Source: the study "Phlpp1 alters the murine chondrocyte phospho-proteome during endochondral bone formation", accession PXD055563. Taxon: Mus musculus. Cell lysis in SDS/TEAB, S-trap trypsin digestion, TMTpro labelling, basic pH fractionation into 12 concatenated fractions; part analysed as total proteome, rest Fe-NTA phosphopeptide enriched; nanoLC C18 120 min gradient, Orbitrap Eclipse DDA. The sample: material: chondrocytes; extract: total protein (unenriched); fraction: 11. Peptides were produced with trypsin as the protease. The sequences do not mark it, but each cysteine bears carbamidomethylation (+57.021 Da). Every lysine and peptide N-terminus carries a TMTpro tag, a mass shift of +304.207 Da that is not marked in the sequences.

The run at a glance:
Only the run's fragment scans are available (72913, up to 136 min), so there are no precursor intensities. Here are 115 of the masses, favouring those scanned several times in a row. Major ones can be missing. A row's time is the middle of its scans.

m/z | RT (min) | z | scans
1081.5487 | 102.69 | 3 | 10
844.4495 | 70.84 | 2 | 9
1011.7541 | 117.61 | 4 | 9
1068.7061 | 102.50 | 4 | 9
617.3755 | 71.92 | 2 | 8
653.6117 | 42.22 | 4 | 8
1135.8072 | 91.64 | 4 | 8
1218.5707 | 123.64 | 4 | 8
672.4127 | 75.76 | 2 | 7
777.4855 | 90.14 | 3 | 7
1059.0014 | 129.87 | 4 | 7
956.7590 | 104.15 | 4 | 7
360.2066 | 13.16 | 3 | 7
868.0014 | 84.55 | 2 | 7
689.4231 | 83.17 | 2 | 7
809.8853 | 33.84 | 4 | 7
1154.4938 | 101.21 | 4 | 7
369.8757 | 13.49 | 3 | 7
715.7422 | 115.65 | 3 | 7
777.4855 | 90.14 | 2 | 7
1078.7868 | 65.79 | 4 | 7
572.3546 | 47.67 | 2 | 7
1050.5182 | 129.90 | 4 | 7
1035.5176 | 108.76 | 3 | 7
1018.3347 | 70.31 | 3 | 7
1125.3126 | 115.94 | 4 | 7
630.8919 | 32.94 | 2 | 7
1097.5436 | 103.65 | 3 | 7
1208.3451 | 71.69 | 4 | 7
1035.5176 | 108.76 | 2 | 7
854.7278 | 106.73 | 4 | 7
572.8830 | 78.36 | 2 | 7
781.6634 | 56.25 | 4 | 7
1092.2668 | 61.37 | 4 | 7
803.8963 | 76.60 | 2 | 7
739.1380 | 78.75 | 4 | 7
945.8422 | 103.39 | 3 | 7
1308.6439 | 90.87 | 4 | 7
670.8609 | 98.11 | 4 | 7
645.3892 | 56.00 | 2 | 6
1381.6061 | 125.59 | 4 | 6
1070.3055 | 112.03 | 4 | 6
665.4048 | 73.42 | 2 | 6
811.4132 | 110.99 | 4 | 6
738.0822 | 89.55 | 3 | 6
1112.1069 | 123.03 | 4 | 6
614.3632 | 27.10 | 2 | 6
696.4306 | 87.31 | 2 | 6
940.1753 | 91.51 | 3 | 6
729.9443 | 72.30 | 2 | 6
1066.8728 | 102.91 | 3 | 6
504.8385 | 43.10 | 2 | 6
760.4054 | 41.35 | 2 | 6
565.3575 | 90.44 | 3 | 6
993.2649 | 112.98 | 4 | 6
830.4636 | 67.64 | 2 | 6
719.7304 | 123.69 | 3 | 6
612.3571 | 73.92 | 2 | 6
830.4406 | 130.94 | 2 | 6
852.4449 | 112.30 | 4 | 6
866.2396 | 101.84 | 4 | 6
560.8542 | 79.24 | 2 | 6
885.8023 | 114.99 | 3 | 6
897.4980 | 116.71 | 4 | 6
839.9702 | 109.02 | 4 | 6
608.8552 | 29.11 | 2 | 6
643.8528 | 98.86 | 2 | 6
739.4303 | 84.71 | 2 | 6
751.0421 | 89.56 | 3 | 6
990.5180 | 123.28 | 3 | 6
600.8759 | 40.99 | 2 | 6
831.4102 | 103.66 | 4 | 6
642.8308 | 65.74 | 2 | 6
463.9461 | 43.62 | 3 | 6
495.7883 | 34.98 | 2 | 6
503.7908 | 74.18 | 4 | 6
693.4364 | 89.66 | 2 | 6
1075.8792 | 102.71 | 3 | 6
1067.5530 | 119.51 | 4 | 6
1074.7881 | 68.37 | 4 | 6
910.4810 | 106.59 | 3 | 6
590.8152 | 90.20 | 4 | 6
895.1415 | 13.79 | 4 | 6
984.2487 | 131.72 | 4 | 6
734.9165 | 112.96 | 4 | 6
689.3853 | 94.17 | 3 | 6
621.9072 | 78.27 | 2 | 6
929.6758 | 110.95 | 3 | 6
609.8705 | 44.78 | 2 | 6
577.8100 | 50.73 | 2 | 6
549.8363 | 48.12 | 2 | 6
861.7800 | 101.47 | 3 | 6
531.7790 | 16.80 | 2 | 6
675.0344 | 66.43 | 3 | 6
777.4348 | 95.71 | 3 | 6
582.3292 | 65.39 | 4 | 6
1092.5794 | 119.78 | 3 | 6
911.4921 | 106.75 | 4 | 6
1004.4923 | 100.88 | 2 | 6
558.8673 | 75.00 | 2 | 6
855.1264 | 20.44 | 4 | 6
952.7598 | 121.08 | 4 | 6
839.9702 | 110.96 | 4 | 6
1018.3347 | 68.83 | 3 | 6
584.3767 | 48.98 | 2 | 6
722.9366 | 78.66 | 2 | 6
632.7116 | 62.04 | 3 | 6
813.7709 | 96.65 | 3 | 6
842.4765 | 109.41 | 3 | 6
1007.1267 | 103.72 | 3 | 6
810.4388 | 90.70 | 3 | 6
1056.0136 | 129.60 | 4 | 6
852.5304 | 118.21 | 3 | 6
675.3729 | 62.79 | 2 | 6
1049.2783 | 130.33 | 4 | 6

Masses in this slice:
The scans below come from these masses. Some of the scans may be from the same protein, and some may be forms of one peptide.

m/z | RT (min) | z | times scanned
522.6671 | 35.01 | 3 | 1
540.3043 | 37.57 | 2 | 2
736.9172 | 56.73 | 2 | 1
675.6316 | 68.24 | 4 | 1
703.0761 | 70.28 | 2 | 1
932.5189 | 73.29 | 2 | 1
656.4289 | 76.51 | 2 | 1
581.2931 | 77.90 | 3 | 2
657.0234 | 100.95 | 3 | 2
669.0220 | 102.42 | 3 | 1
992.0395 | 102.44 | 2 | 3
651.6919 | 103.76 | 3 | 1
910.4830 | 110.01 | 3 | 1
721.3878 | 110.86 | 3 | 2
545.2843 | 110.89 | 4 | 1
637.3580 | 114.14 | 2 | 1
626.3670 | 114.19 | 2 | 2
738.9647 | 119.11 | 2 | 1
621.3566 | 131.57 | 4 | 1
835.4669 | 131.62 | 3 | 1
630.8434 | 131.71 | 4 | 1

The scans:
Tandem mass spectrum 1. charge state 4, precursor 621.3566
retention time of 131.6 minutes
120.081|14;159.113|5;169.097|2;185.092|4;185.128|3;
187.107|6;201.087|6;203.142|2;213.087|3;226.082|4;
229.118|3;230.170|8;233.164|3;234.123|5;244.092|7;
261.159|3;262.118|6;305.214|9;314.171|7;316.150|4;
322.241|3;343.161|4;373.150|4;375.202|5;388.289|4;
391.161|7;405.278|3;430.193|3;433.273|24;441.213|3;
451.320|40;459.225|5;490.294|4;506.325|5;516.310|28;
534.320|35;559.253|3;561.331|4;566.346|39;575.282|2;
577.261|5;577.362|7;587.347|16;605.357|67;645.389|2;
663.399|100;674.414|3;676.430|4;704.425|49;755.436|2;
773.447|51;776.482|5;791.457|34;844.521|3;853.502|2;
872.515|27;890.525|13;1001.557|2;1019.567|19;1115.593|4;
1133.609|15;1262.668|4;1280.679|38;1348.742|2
Sequences that fit:
#1 QTAVSVENFIAELLPDK	high, 99%
Annotated peaks: 120.081: immonium F; 159.113: int. VS-CO; 169.097: int. VS-H2O; 185.092: int. PD-CO; 185.128: int. IA; 187.107: int. VS; 201.087: int. AE; 213.087: int. PD; 226.082: int. EN-H2O; 229.118: int. VE; 233.164: int. FI-CO; 234.123: int. NF-CO; 244.092: int. EN; 261.159: int. FI; 262.118: int. NF; 305.214: whole tag; 314.171: int. IAE; 316.150: int. SVE; 343.161: int. VEN; 373.150: int. ENF-H2O; 375.202: int. NFI; 391.161: int. ENF; 405.278: a1; 430.193: int. SVEN; 433.273: b1; 451.320: y1; 506.325: a2; 516.310: b2-H2O; 534.320: b2; 566.346: y2; 577.362: a3; 587.347: b3-H2O; 605.357: b3; 645.389: y3-H2O; 663.399: y3; 676.430: a4; 704.425: b4; 773.447: b5-H2O; 776.482: y4; 791.457: b5; 872.515: b6-H2O; 890.525: b6; 1001.557: b7-H2O; 1019.567: b7; 1115.593: b8-H2O; 1133.609: b8; 1262.668: b9-H2O; 1280.679: b9

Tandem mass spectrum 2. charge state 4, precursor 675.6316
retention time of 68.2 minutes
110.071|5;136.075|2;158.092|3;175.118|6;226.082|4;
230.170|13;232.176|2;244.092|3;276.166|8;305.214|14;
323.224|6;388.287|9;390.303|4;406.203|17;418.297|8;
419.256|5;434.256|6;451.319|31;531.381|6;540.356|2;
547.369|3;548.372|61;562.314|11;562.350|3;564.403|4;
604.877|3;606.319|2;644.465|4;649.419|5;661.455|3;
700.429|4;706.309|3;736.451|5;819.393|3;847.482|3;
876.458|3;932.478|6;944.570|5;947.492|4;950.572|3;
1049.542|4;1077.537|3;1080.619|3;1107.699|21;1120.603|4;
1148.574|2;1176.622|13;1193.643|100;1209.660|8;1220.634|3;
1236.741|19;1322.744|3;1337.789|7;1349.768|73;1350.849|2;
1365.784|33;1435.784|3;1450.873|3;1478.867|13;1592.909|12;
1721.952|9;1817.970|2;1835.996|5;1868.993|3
Sequences that fit:
#1 EQLKEELNENQSTPK	high, 99%
Annotated peaks: 305.214: whole tag; 434.256: b1; 451.319: y1; 548.372: y2; 562.314: b2; 649.419: y3; 736.451: y4; 847.482: y5-NH3; 1107.699: b4; 1236.741: b5; 1337.789: a6; 1365.784: b6; 1450.873: a7; 1478.867: b7; 1592.909: b8; 1721.952: b9; 1817.970: b10-H2O; 1835.996: b10

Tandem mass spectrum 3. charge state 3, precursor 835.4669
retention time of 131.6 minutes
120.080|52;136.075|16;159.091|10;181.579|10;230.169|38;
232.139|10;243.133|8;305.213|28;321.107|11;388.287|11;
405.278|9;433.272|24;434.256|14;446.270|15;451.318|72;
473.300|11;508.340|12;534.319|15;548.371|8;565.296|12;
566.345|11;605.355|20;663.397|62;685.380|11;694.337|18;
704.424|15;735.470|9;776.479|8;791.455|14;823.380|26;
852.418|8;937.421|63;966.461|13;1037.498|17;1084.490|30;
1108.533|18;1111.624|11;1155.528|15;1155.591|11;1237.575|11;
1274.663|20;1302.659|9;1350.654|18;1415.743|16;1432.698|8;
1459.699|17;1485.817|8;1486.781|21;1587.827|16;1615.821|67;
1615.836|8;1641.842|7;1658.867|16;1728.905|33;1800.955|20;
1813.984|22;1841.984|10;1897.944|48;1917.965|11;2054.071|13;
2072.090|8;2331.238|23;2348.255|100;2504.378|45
Sequences that fit: none found

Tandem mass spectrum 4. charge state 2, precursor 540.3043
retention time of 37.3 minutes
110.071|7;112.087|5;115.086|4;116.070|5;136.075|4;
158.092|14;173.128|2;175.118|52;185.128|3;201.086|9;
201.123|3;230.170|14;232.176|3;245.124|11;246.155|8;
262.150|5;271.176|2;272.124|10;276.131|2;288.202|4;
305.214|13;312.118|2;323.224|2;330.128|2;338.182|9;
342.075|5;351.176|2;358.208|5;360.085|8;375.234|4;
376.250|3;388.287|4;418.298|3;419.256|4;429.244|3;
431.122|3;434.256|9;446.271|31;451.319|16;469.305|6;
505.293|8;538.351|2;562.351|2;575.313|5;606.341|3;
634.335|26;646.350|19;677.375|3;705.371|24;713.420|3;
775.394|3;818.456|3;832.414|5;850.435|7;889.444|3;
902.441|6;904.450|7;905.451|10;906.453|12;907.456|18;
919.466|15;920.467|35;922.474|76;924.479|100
Sequences that fit:
#1 EAEALSR	high, 99%
Annotated peaks: 112.087: immonium R-NH3; 158.092: y1-NH3; 175.118: y1; 245.124: y2-NH3; 262.150: y2; 272.124: int. AEA; 305.214: whole tag; 358.208: y3-NH3; 375.234: y3; 429.244: y4-NH3; 434.256: b1; 446.271: y4; 505.293: b2; 575.313: y5; 606.341: a3; 634.335: b3; 646.350: y6; 677.375: a4; 705.371: b4; 818.456: b5

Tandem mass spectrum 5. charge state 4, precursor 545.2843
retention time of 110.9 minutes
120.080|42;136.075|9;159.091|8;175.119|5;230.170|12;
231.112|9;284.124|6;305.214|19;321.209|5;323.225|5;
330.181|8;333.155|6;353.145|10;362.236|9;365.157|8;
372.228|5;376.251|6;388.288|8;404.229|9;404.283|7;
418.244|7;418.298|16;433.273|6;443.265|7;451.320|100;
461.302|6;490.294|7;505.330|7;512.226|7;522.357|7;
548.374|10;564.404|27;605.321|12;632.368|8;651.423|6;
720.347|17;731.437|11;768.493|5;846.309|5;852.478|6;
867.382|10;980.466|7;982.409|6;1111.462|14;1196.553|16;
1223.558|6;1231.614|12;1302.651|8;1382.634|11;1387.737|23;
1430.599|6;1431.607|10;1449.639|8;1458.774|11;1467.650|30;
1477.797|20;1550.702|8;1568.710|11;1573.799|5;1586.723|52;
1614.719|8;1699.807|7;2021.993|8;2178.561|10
Sequences that fit: no reliable match

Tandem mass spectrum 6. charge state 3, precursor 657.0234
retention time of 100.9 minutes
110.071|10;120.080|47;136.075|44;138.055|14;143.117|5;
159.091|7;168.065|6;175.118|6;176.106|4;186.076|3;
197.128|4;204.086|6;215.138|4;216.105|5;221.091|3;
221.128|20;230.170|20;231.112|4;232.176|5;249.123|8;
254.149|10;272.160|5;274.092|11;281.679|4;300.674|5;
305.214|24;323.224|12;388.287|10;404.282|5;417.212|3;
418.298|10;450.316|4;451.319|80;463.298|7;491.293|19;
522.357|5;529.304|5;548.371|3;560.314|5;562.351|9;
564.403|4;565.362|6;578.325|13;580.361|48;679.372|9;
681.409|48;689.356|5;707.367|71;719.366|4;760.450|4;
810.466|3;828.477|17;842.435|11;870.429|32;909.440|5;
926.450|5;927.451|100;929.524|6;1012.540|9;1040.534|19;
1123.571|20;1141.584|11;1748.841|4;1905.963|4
Sequences that fit:
#1 W(+15.99)AEYGLTFTEK	very low, 30%
Annotated peaks: 120.080: immonium F; 136.075: immonium Y; 159.091: immonium W; 197.128: int. LT-H2O; 215.138: int. LT; 221.091: int. YG; 221.128: int. TF-CO; 231.112: int. TF-H2O; 249.123: int. TF; 254.149: int. GLT-H2O; 272.160: int. GLT; 281.679: y2-H2O 2+; 305.214: whole tag; 451.319: y1; 560.314: b2-H2O; 562.351: y2-H2O; 578.325: b2; 580.361: y2; 679.372: a3; 681.409: y3; 689.356: b3-H2O; 707.367: b3; 810.466: y4-H2O; 828.477: y4; 842.435: a4; 870.429: b4; 909.440: b5-H2O; 927.451: b5; 929.524: y5; 1012.540: a6; 1040.534: b6; 1123.571: b7-H2O; 1141.584: b7

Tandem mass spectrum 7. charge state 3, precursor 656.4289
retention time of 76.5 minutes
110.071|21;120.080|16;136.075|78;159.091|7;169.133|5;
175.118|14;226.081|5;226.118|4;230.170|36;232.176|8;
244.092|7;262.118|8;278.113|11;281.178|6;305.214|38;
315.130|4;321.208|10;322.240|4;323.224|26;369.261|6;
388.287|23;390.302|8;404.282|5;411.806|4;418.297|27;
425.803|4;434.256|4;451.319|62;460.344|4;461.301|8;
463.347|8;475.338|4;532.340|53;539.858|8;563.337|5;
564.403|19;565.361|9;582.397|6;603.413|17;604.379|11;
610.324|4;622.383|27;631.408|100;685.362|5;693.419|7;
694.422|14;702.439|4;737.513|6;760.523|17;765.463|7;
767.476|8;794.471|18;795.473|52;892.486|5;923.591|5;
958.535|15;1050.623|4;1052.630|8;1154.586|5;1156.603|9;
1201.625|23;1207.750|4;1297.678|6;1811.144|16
Sequences that fit:
#1 KIVEEPVLK	fairly high, 90%
Annotated peaks: 305.214: whole tag; 369.261: b1 2+; 425.803: b2 2+; 451.319: y1; 475.338: b3 2+; 539.858: b4 2+; 564.403: y2; 604.379: b5 2+; 702.439: b7 2+; 737.513: b1; 760.523: y4; 1207.750: b5
Looks chimeric with: INVYYNEAAGNK/3 at m/z 655.36, with 532.340: b2; 565.361: y2; 622.383: y3; 631.408: b3; 693.419: y4; 794.471: b4

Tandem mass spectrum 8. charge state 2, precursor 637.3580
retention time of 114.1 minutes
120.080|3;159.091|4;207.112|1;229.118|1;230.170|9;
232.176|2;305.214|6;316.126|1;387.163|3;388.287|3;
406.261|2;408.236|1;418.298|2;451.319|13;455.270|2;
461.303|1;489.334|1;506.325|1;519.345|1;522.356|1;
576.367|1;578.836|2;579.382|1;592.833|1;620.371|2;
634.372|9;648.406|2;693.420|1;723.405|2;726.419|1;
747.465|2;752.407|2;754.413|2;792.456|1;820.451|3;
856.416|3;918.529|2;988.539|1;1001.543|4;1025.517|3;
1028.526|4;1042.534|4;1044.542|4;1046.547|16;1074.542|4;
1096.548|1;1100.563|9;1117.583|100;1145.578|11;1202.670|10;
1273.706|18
Sequences that fit: unknown

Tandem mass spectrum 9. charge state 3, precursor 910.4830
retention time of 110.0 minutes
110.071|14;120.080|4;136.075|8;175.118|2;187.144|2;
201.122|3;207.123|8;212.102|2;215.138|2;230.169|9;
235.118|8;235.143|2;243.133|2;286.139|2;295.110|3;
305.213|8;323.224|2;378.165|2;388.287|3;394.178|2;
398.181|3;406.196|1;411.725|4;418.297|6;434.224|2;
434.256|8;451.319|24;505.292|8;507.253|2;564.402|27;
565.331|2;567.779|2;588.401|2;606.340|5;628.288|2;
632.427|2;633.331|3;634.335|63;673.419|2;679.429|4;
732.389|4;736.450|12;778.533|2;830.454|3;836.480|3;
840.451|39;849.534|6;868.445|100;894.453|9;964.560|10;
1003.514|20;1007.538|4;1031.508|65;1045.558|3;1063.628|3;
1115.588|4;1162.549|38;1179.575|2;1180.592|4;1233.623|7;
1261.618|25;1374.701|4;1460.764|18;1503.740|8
Sequences that fit:
#1 EAEPHYMVLEYVDLGDLK	high, 99%
Annotated peaks: 110.071: immonium H; 136.075: immonium Y; 207.123: int. PH-CO; 215.138: int. LE-CO; 235.118: int. PH; 243.133: int. LE; 286.139: int. DLG; 295.110: int. YM; 305.213: whole tag; 378.165: int. YVD; 394.178: int. YMV; 398.181: int. PHY; 406.196: int. LEY; 434.256: b1; 451.319: y1; 505.292: b2; 507.253: b6-H2O 2+; 564.402: y2; 606.340: a3; 628.288: int. PHYMV; 634.335: b3; 679.429: y3; 736.450: y4; 840.451: a5; 849.534: y5; 868.445: b5; 964.560: y6; 1003.514: a6; 1031.508: b6; 1063.628: y7; 1162.549: b7; 1233.623: a8; 1261.618: b8; 1374.701: b9; 1503.740: b10

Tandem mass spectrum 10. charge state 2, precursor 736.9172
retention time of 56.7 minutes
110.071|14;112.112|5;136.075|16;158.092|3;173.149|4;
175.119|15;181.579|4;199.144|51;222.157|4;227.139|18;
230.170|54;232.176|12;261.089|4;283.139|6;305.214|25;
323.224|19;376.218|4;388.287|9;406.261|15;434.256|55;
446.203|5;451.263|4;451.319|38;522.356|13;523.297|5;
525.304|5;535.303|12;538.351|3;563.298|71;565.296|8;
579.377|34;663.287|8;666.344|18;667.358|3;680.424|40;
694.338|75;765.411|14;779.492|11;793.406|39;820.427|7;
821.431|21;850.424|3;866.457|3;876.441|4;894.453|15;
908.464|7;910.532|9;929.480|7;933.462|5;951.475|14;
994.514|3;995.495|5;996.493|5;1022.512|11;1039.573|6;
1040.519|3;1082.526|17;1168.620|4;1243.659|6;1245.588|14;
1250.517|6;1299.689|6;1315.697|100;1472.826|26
Sequences that fit:
#1 EEMVTGAK	high, 99%
Annotated peaks: 261.089: int. EM; 305.214: whole tag; 406.261: a1; 434.256: b1; 451.319: y1; 522.356: y2; 535.303: a2; 563.298: b2; 579.377: y3; 666.344: a3; 680.424: y4; 694.338: b3; 765.411: a4; 779.492: y5; 793.406: b4; 866.457: a5; 876.441: b5-H2O; 894.453: b5; 910.532: y6; 933.462: b6-H2O; 951.475: b6; 994.514: a7; 1022.512: b7; 1039.573: y7; 1472.826: prec

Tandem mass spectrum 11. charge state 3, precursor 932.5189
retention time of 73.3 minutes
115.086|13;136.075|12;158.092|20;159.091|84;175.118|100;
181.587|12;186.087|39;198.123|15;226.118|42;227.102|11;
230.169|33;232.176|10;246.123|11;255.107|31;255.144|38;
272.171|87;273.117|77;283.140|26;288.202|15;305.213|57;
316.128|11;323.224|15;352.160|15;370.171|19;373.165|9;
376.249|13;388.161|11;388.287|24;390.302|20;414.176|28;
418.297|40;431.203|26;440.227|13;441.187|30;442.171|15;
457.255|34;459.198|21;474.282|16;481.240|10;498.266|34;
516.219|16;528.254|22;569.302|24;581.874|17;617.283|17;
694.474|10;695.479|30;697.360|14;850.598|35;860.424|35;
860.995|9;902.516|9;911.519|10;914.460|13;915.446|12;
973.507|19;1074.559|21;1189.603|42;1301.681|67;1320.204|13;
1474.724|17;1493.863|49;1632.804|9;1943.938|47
Sequences that fit:
#1 IKPSQSAGDINTIYQAPEPR via the M+2 peak	high, 99%
Annotated peaks: 136.075: immonium Y; 158.092: y1-NH3; 175.118: y1; 255.144: y2-NH3; 272.171: y2; 305.213: whole tag; 390.302: a1; 418.297: b1; 481.240: y4-NH3; 498.266: y4; 569.302: y5; 581.874: b5 2+; 697.360: y6; 850.598: b2; 860.424: y7; 973.507: y8; 1074.559: y9; 1301.681: y11; 1943.938: y18

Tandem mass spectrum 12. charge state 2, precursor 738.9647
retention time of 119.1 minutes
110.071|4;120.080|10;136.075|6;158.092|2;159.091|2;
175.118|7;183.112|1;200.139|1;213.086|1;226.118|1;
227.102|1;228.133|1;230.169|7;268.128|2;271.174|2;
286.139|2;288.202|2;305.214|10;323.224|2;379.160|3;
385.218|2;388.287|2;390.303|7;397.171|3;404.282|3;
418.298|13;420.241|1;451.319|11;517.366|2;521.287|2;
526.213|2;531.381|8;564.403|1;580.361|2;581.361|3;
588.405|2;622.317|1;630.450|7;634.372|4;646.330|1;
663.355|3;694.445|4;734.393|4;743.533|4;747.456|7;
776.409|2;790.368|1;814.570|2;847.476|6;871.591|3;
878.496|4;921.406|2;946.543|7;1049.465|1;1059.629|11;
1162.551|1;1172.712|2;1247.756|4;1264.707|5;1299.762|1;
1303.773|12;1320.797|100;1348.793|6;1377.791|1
Sequences that fit:
#1 ILVLAGFGNLR	high, 99%
Annotated peaks: 120.080: immonium F; 158.092: y1-NH3; 175.118: y1; 271.174: y2-NH3; 288.202: y2; 305.214: whole tag; 385.218: y3-NH3; 390.303: a1; 418.298: b1; 531.381: b2; 630.450: b3; 646.330: y6-NH3; 663.355: y6; 734.393: y7; 743.533: b4; 814.570: b5; 847.476: y8; 871.591: b6; 946.543: y9; 1059.629: y10

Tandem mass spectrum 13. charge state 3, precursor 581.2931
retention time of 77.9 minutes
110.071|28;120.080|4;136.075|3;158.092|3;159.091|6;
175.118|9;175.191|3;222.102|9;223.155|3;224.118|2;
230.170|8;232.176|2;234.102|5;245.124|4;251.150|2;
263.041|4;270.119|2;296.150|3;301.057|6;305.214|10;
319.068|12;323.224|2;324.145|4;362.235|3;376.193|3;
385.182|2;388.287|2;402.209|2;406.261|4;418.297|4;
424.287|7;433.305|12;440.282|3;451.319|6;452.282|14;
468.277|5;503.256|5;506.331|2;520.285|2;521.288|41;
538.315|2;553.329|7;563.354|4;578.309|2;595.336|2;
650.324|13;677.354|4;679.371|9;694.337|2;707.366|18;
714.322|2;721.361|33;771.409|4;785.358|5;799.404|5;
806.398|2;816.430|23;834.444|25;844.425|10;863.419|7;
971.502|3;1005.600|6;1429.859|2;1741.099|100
Sequences that fit:
#1 TDWHLAFTGM(+15.99)SR	high, 99%
Annotated peaks: 110.071: immonium H; 120.080: immonium F; 158.092: y1-NH3; 159.091: immonium W; 175.118: y1; 245.124: y2-NH3; 305.214: whole tag; 402.209: y4-CH4SO; 406.261: b1; 503.256: y5-CH4SO; 521.288: b2; 650.324: y6-CH4SO; 679.371: a3; 707.366: b3; 714.322: y6; 721.361: y7-CH4SO; 785.358: y7; 816.430: a4; 834.444: y8-CH4SO; 844.425: b4; 971.502: y9-CH4SO

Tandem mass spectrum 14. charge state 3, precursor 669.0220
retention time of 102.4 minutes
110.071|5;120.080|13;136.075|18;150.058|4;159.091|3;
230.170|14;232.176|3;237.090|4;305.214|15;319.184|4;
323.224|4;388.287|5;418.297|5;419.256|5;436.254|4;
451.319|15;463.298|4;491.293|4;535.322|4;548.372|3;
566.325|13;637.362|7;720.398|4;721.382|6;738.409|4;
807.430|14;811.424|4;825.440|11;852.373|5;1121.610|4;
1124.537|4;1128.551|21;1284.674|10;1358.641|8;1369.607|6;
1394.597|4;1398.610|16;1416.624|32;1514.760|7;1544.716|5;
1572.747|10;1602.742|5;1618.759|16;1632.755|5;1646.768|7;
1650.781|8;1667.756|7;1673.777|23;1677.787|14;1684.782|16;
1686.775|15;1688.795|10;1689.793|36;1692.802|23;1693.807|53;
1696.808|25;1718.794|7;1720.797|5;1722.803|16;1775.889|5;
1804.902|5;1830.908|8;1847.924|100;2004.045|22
Sequences that fit: no confident match

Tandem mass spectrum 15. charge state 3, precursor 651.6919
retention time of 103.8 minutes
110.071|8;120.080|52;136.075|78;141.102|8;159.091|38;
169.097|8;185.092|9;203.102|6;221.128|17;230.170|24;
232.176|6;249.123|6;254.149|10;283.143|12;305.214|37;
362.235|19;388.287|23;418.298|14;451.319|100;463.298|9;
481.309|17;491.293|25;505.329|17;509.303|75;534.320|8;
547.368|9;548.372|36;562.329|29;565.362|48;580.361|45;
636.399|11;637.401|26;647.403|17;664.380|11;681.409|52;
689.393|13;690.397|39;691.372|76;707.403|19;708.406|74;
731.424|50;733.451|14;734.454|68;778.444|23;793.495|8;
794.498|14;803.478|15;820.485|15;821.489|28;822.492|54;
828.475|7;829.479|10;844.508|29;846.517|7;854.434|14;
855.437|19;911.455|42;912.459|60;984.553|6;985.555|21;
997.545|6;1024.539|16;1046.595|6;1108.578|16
Sequences that fit:
#1 WAEYGLTFTEK	high, 99%
Annotated peaks: 120.080: immonium F; 136.075: immonium Y; 159.091: immonium W; 305.214: whole tag; 451.319: y1; 463.298: a1; 491.293: b1; 562.329: b2; 580.361: y2; 664.380: y3-NH3; 681.409: y3; 691.372: b3; 828.475: y4; 854.434: b4; 911.455: b5; 1024.539: b6
Looks chimeric with: GFPTIYFSPANK/3 at m/z 650.70, with 509.303: b2; 565.362: y2; 636.399: y3; 707.403: b4; 733.451: y4; 820.485: b5

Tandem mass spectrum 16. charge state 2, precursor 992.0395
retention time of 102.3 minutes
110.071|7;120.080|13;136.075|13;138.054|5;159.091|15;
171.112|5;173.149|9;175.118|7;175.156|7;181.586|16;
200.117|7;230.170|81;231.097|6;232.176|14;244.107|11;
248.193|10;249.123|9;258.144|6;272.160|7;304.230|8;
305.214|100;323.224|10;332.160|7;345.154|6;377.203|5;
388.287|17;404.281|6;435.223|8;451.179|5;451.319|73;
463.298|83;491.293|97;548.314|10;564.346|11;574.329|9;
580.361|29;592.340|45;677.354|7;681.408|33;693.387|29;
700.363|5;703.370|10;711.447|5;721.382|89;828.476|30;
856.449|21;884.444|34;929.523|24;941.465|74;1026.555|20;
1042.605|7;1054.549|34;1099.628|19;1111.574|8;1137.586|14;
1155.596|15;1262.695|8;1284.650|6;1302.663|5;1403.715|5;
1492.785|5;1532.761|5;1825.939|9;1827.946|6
Sequences that fit:
#1 WTEYGLTFTEK	high, 99%
Annotated peaks: 120.080: immonium F; 136.075: immonium Y; 159.091: immonium W; 171.112: int. GL; 231.097: int. TE; 249.123: int. TF; 272.160: int. GLT; 305.214: whole tag; 435.223: int. YGLT; 451.179: int. TEYG; 451.319: y1; 463.298: a1; 491.293: b1; 564.346: a2; 574.329: b2-H2O; 580.361: y2; 592.340: b2; 681.408: y3; 693.387: a3; 703.370: b3-H2O; 721.382: b3; 828.476: y4; 856.449: a4; 884.444: b4; 929.523: y5; 941.465: b5; 1026.555: a6; 1042.605: y6; 1054.549: b6; 1099.628: y7; 1137.586: b7-H2O; 1155.596: b7; 1262.695: y8; 1284.650: b8-H2O; 1302.663: b8; 1403.715: b9; 1492.785: y10; 1532.761: b10

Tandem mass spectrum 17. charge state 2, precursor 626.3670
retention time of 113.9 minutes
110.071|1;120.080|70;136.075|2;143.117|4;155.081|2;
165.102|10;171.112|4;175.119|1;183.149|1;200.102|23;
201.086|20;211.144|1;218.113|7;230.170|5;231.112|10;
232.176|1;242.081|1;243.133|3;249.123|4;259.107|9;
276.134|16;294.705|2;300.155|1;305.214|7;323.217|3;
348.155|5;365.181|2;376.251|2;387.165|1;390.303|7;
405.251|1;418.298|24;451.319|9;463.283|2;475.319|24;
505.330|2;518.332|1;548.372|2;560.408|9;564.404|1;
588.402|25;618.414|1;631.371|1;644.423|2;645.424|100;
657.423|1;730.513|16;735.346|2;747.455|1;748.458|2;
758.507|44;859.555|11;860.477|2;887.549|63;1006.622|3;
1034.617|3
Sequences that fit:
#1 LGLGLEFQA	high, 99%
Annotated peaks: 120.080: immonium F; 143.117: int. GL-CO; 171.112: int. GL; 200.102: y2-H2O; 201.086: y2-NH3; 218.113: y2; 243.133: int. LE; 276.134: int. FQ; 300.155: int. GLE; 305.214: whole tag; 348.155: y3-NH3; 365.181: y3; 390.303: a1; 418.298: b1; 475.319: b2; 560.408: a3; 588.402: b3; 645.424: b4; 730.513: a5; 758.507: b5; 859.555: a6; 887.549: b6; 1006.622: a7; 1034.617: b7

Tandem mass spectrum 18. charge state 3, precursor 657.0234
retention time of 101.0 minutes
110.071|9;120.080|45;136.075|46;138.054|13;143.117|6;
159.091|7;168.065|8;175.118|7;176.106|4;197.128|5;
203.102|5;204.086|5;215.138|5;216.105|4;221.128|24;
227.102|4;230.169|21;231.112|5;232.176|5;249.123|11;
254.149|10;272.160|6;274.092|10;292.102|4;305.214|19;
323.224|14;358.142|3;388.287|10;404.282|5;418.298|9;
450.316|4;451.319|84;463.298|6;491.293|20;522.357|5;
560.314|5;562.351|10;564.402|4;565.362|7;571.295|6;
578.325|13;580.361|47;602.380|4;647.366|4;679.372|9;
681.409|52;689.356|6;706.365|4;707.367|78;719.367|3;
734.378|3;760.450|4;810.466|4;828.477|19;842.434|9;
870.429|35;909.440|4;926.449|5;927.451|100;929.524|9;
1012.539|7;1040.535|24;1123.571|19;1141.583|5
Sequences that fit:
#1 W(+15.99)AEYGLTFTEK	very low, 30%
Annotated peaks: 120.080: immonium F; 136.075: immonium Y; 159.091: immonium W; 197.128: int. LT-H2O; 215.138: int. LT; 221.128: int. TF-CO; 231.112: int. TF-H2O; 249.123: int. TF; 254.149: int. GLT-H2O; 272.160: int. GLT; 305.214: whole tag; 451.319: y1; 560.314: b2-H2O; 562.351: y2-H2O; 578.325: b2; 580.361: y2; 679.372: a3; 681.409: y3; 689.356: b3-H2O; 707.367: b3; 810.466: y4-H2O; 828.477: y4; 842.434: a4; 870.429: b4; 909.440: b5-H2O; 927.451: b5; 929.524: y5; 1012.539: a6; 1040.535: b6; 1123.571: b7-H2O; 1141.583: b7

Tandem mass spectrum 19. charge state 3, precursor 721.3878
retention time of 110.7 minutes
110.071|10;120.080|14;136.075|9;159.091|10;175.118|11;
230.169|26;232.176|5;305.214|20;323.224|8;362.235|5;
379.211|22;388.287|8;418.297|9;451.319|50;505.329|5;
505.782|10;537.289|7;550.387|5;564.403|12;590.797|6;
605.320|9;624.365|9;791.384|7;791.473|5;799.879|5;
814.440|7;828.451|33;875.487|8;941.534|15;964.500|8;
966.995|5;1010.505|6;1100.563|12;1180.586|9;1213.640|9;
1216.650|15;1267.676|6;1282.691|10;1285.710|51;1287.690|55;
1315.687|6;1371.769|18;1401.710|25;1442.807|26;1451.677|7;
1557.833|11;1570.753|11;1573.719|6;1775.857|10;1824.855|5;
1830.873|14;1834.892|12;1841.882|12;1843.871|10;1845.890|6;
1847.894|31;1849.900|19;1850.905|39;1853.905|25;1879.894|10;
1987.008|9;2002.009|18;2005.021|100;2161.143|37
Sequences that fit: none found

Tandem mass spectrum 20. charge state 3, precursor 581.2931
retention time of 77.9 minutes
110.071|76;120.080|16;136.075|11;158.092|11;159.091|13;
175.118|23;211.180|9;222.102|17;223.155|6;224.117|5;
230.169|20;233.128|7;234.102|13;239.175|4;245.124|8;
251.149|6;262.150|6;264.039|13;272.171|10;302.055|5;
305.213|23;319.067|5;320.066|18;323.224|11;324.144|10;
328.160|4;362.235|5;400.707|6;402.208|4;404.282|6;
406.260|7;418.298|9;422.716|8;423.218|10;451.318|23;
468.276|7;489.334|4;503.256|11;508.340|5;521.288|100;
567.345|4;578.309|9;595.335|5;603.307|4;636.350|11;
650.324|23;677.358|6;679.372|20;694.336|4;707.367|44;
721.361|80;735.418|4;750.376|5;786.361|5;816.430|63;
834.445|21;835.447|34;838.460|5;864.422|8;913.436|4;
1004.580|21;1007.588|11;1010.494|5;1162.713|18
Same precursor as scan 13 and at about the same time. Recurring here: scan 13's b1, b2, b3 and y1.
Sequences that fit:
#1 TDWHLAFTGM(+15.99)SR	high, 99%
Annotated peaks: 110.071: immonium H; 120.080: immonium F; 158.092: y1-NH3; 159.091: immonium W; 175.118: y1; 245.124: y2-NH3; 262.150: y2; 305.213: whole tag; 402.208: y4-CH4SO; 406.260: b1; 422.716: b4 2+; 503.256: y5-CH4SO; 521.288: b2; 650.324: y6-CH4SO; 679.372: a3; 707.367: b3; 721.361: y7-CH4SO; 834.445: y8-CH4SO

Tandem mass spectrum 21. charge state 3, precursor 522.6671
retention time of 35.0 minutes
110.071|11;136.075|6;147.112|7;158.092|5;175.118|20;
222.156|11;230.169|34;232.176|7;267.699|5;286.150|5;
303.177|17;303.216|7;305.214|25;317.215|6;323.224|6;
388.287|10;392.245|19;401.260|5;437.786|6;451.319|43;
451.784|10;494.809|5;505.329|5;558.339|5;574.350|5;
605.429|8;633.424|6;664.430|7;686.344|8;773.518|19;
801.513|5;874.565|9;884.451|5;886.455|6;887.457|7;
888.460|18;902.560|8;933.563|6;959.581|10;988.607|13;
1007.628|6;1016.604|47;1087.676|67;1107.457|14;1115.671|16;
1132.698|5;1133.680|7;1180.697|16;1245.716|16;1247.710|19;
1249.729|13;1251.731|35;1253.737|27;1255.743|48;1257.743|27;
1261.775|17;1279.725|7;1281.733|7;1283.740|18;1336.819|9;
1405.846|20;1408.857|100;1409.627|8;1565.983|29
Sequences that fit: unassigned

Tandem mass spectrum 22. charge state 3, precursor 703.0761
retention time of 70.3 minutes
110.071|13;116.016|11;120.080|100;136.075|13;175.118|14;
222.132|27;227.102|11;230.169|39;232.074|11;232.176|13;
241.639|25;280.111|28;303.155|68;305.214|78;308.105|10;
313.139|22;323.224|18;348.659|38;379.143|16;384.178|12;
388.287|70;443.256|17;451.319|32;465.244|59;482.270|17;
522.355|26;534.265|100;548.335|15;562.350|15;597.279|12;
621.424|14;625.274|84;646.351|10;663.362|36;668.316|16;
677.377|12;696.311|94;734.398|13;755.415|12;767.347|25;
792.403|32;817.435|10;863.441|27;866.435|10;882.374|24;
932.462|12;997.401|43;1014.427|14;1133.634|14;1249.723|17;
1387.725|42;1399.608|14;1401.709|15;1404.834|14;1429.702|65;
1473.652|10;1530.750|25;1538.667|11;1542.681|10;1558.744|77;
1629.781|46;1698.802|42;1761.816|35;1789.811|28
Sequences that fit:
#1 RPGQSPFSPEVVAK	fairly high, 90%
Annotated peaks: 120.080: immonium F; 305.214: whole tag; 451.319: y1; 522.355: y2; 621.424: y3; 1387.725: b10

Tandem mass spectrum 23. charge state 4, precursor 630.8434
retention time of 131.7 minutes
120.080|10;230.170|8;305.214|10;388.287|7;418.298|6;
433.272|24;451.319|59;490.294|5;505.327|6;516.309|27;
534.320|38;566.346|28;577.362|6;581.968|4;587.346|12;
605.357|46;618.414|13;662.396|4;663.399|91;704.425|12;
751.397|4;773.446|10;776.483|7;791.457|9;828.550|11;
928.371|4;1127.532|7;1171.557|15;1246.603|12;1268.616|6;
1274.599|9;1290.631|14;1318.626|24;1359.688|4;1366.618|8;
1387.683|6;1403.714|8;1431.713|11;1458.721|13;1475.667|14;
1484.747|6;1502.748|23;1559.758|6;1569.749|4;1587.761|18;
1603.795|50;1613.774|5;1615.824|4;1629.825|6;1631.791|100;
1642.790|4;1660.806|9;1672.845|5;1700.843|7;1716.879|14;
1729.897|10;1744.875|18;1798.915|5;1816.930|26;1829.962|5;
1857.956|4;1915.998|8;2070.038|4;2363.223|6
Relative to scan 1, the neutral mass is about 37.95 Da heavier. Recurring here: scan 1's b2, b3, b4, b5, y1, y2, y3 and y4. Moved by the same mass: scan 1's b8 to 1171.557, b9 to 1318.626.
Sequences that fit:
#1 QTAVSVENFIAELLPDK and a calcium ion in place of two protons (+37.947 Da), position not fixed by the fragments	fairly high, 90%
Annotated peaks: 120.080: immonium F; 305.214: whole tag; 433.272: b1; 451.319: y1; 516.309: b2-H2O; 534.320: b2; 566.346: y2; 577.362: a3; 587.346: b3-H2O; 605.357: b3; 663.399: y3; 704.425: b4; 773.446: b5-H2O; 776.483: y4; 791.457: b5; 1171.557: b8; 1290.631: a9; 1318.626: b9; 1403.714: a10; 1431.713: b10; 1484.747: b11-H2O; 1502.748: b11; 1603.795: a12; 1613.774: b12-H2O; 1631.791: b12; 1716.879: a13; 1729.897: y12; 1744.875: b13; 1798.915: y13-H2O; 1816.930: y13; 1829.962: a14; 1857.956: b14; 1915.998: y14; 2070.038: b16

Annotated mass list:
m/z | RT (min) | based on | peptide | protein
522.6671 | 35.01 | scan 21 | unknown | -
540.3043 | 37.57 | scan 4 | EAEALSR | Pym1 (or a close relative)
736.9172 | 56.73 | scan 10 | EEMVTGAK | Syvn1
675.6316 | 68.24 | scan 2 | EQLKEELNENQSTPK | Taok1
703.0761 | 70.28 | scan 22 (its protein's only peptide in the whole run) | RPGQSPFSPEVVAK | Pusl1 (rests on one peptide)
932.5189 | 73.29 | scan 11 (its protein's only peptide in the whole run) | IKPSQSAGDINTIYQAPEPR via the M+2 peak | Map3k3 (rests on one peptide)
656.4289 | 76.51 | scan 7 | KIVEEPVLK | Pi4ka
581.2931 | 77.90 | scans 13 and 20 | TDWHLAFTGM(+15.99)SR | Prrc1
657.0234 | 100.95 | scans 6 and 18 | W(+15.99)AEYGLTFTEK (only a guess) | a variant or close relative of Vdac1, if the peptide is right
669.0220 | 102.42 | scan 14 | unknown | -
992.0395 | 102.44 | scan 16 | WTEYGLTFTEK | Vdac1
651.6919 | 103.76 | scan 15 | WAEYGLTFTEK | a variant or close relative of Vdac1
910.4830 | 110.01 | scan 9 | EAEPHYMVLEYVDLGDLK | Ptk7
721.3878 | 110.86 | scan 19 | unknown | -
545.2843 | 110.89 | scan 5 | unknown | -
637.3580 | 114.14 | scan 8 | unknown | -
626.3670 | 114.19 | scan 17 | LGLGLEFQA | Vdac1
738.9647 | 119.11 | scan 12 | ILVLAGFGNLR | Eif2a
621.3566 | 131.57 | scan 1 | QTAVSVENFIAELLPDK | Prrc1
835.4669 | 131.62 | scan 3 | unknown | -
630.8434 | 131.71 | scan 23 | QTAVSVENFIAELLPDK and a calcium ion in place of two protons (+37.947 Da), position not fixed by the fragments | Prrc1

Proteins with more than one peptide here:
- Scans 1, 13, 20 and 23: 2 peptides of Protein PRRC1 (Prrc1, Q3UPH1). These scans cover residues 324-340 and 408-419 of its 443 residues.
- Scans 15, 16 and 17: 3 peptides of Non-selective voltage-gated ion channel VDAC1 (Vdac1, Q60932) or of its close relatives. Scans 6 and 18 may belong here too.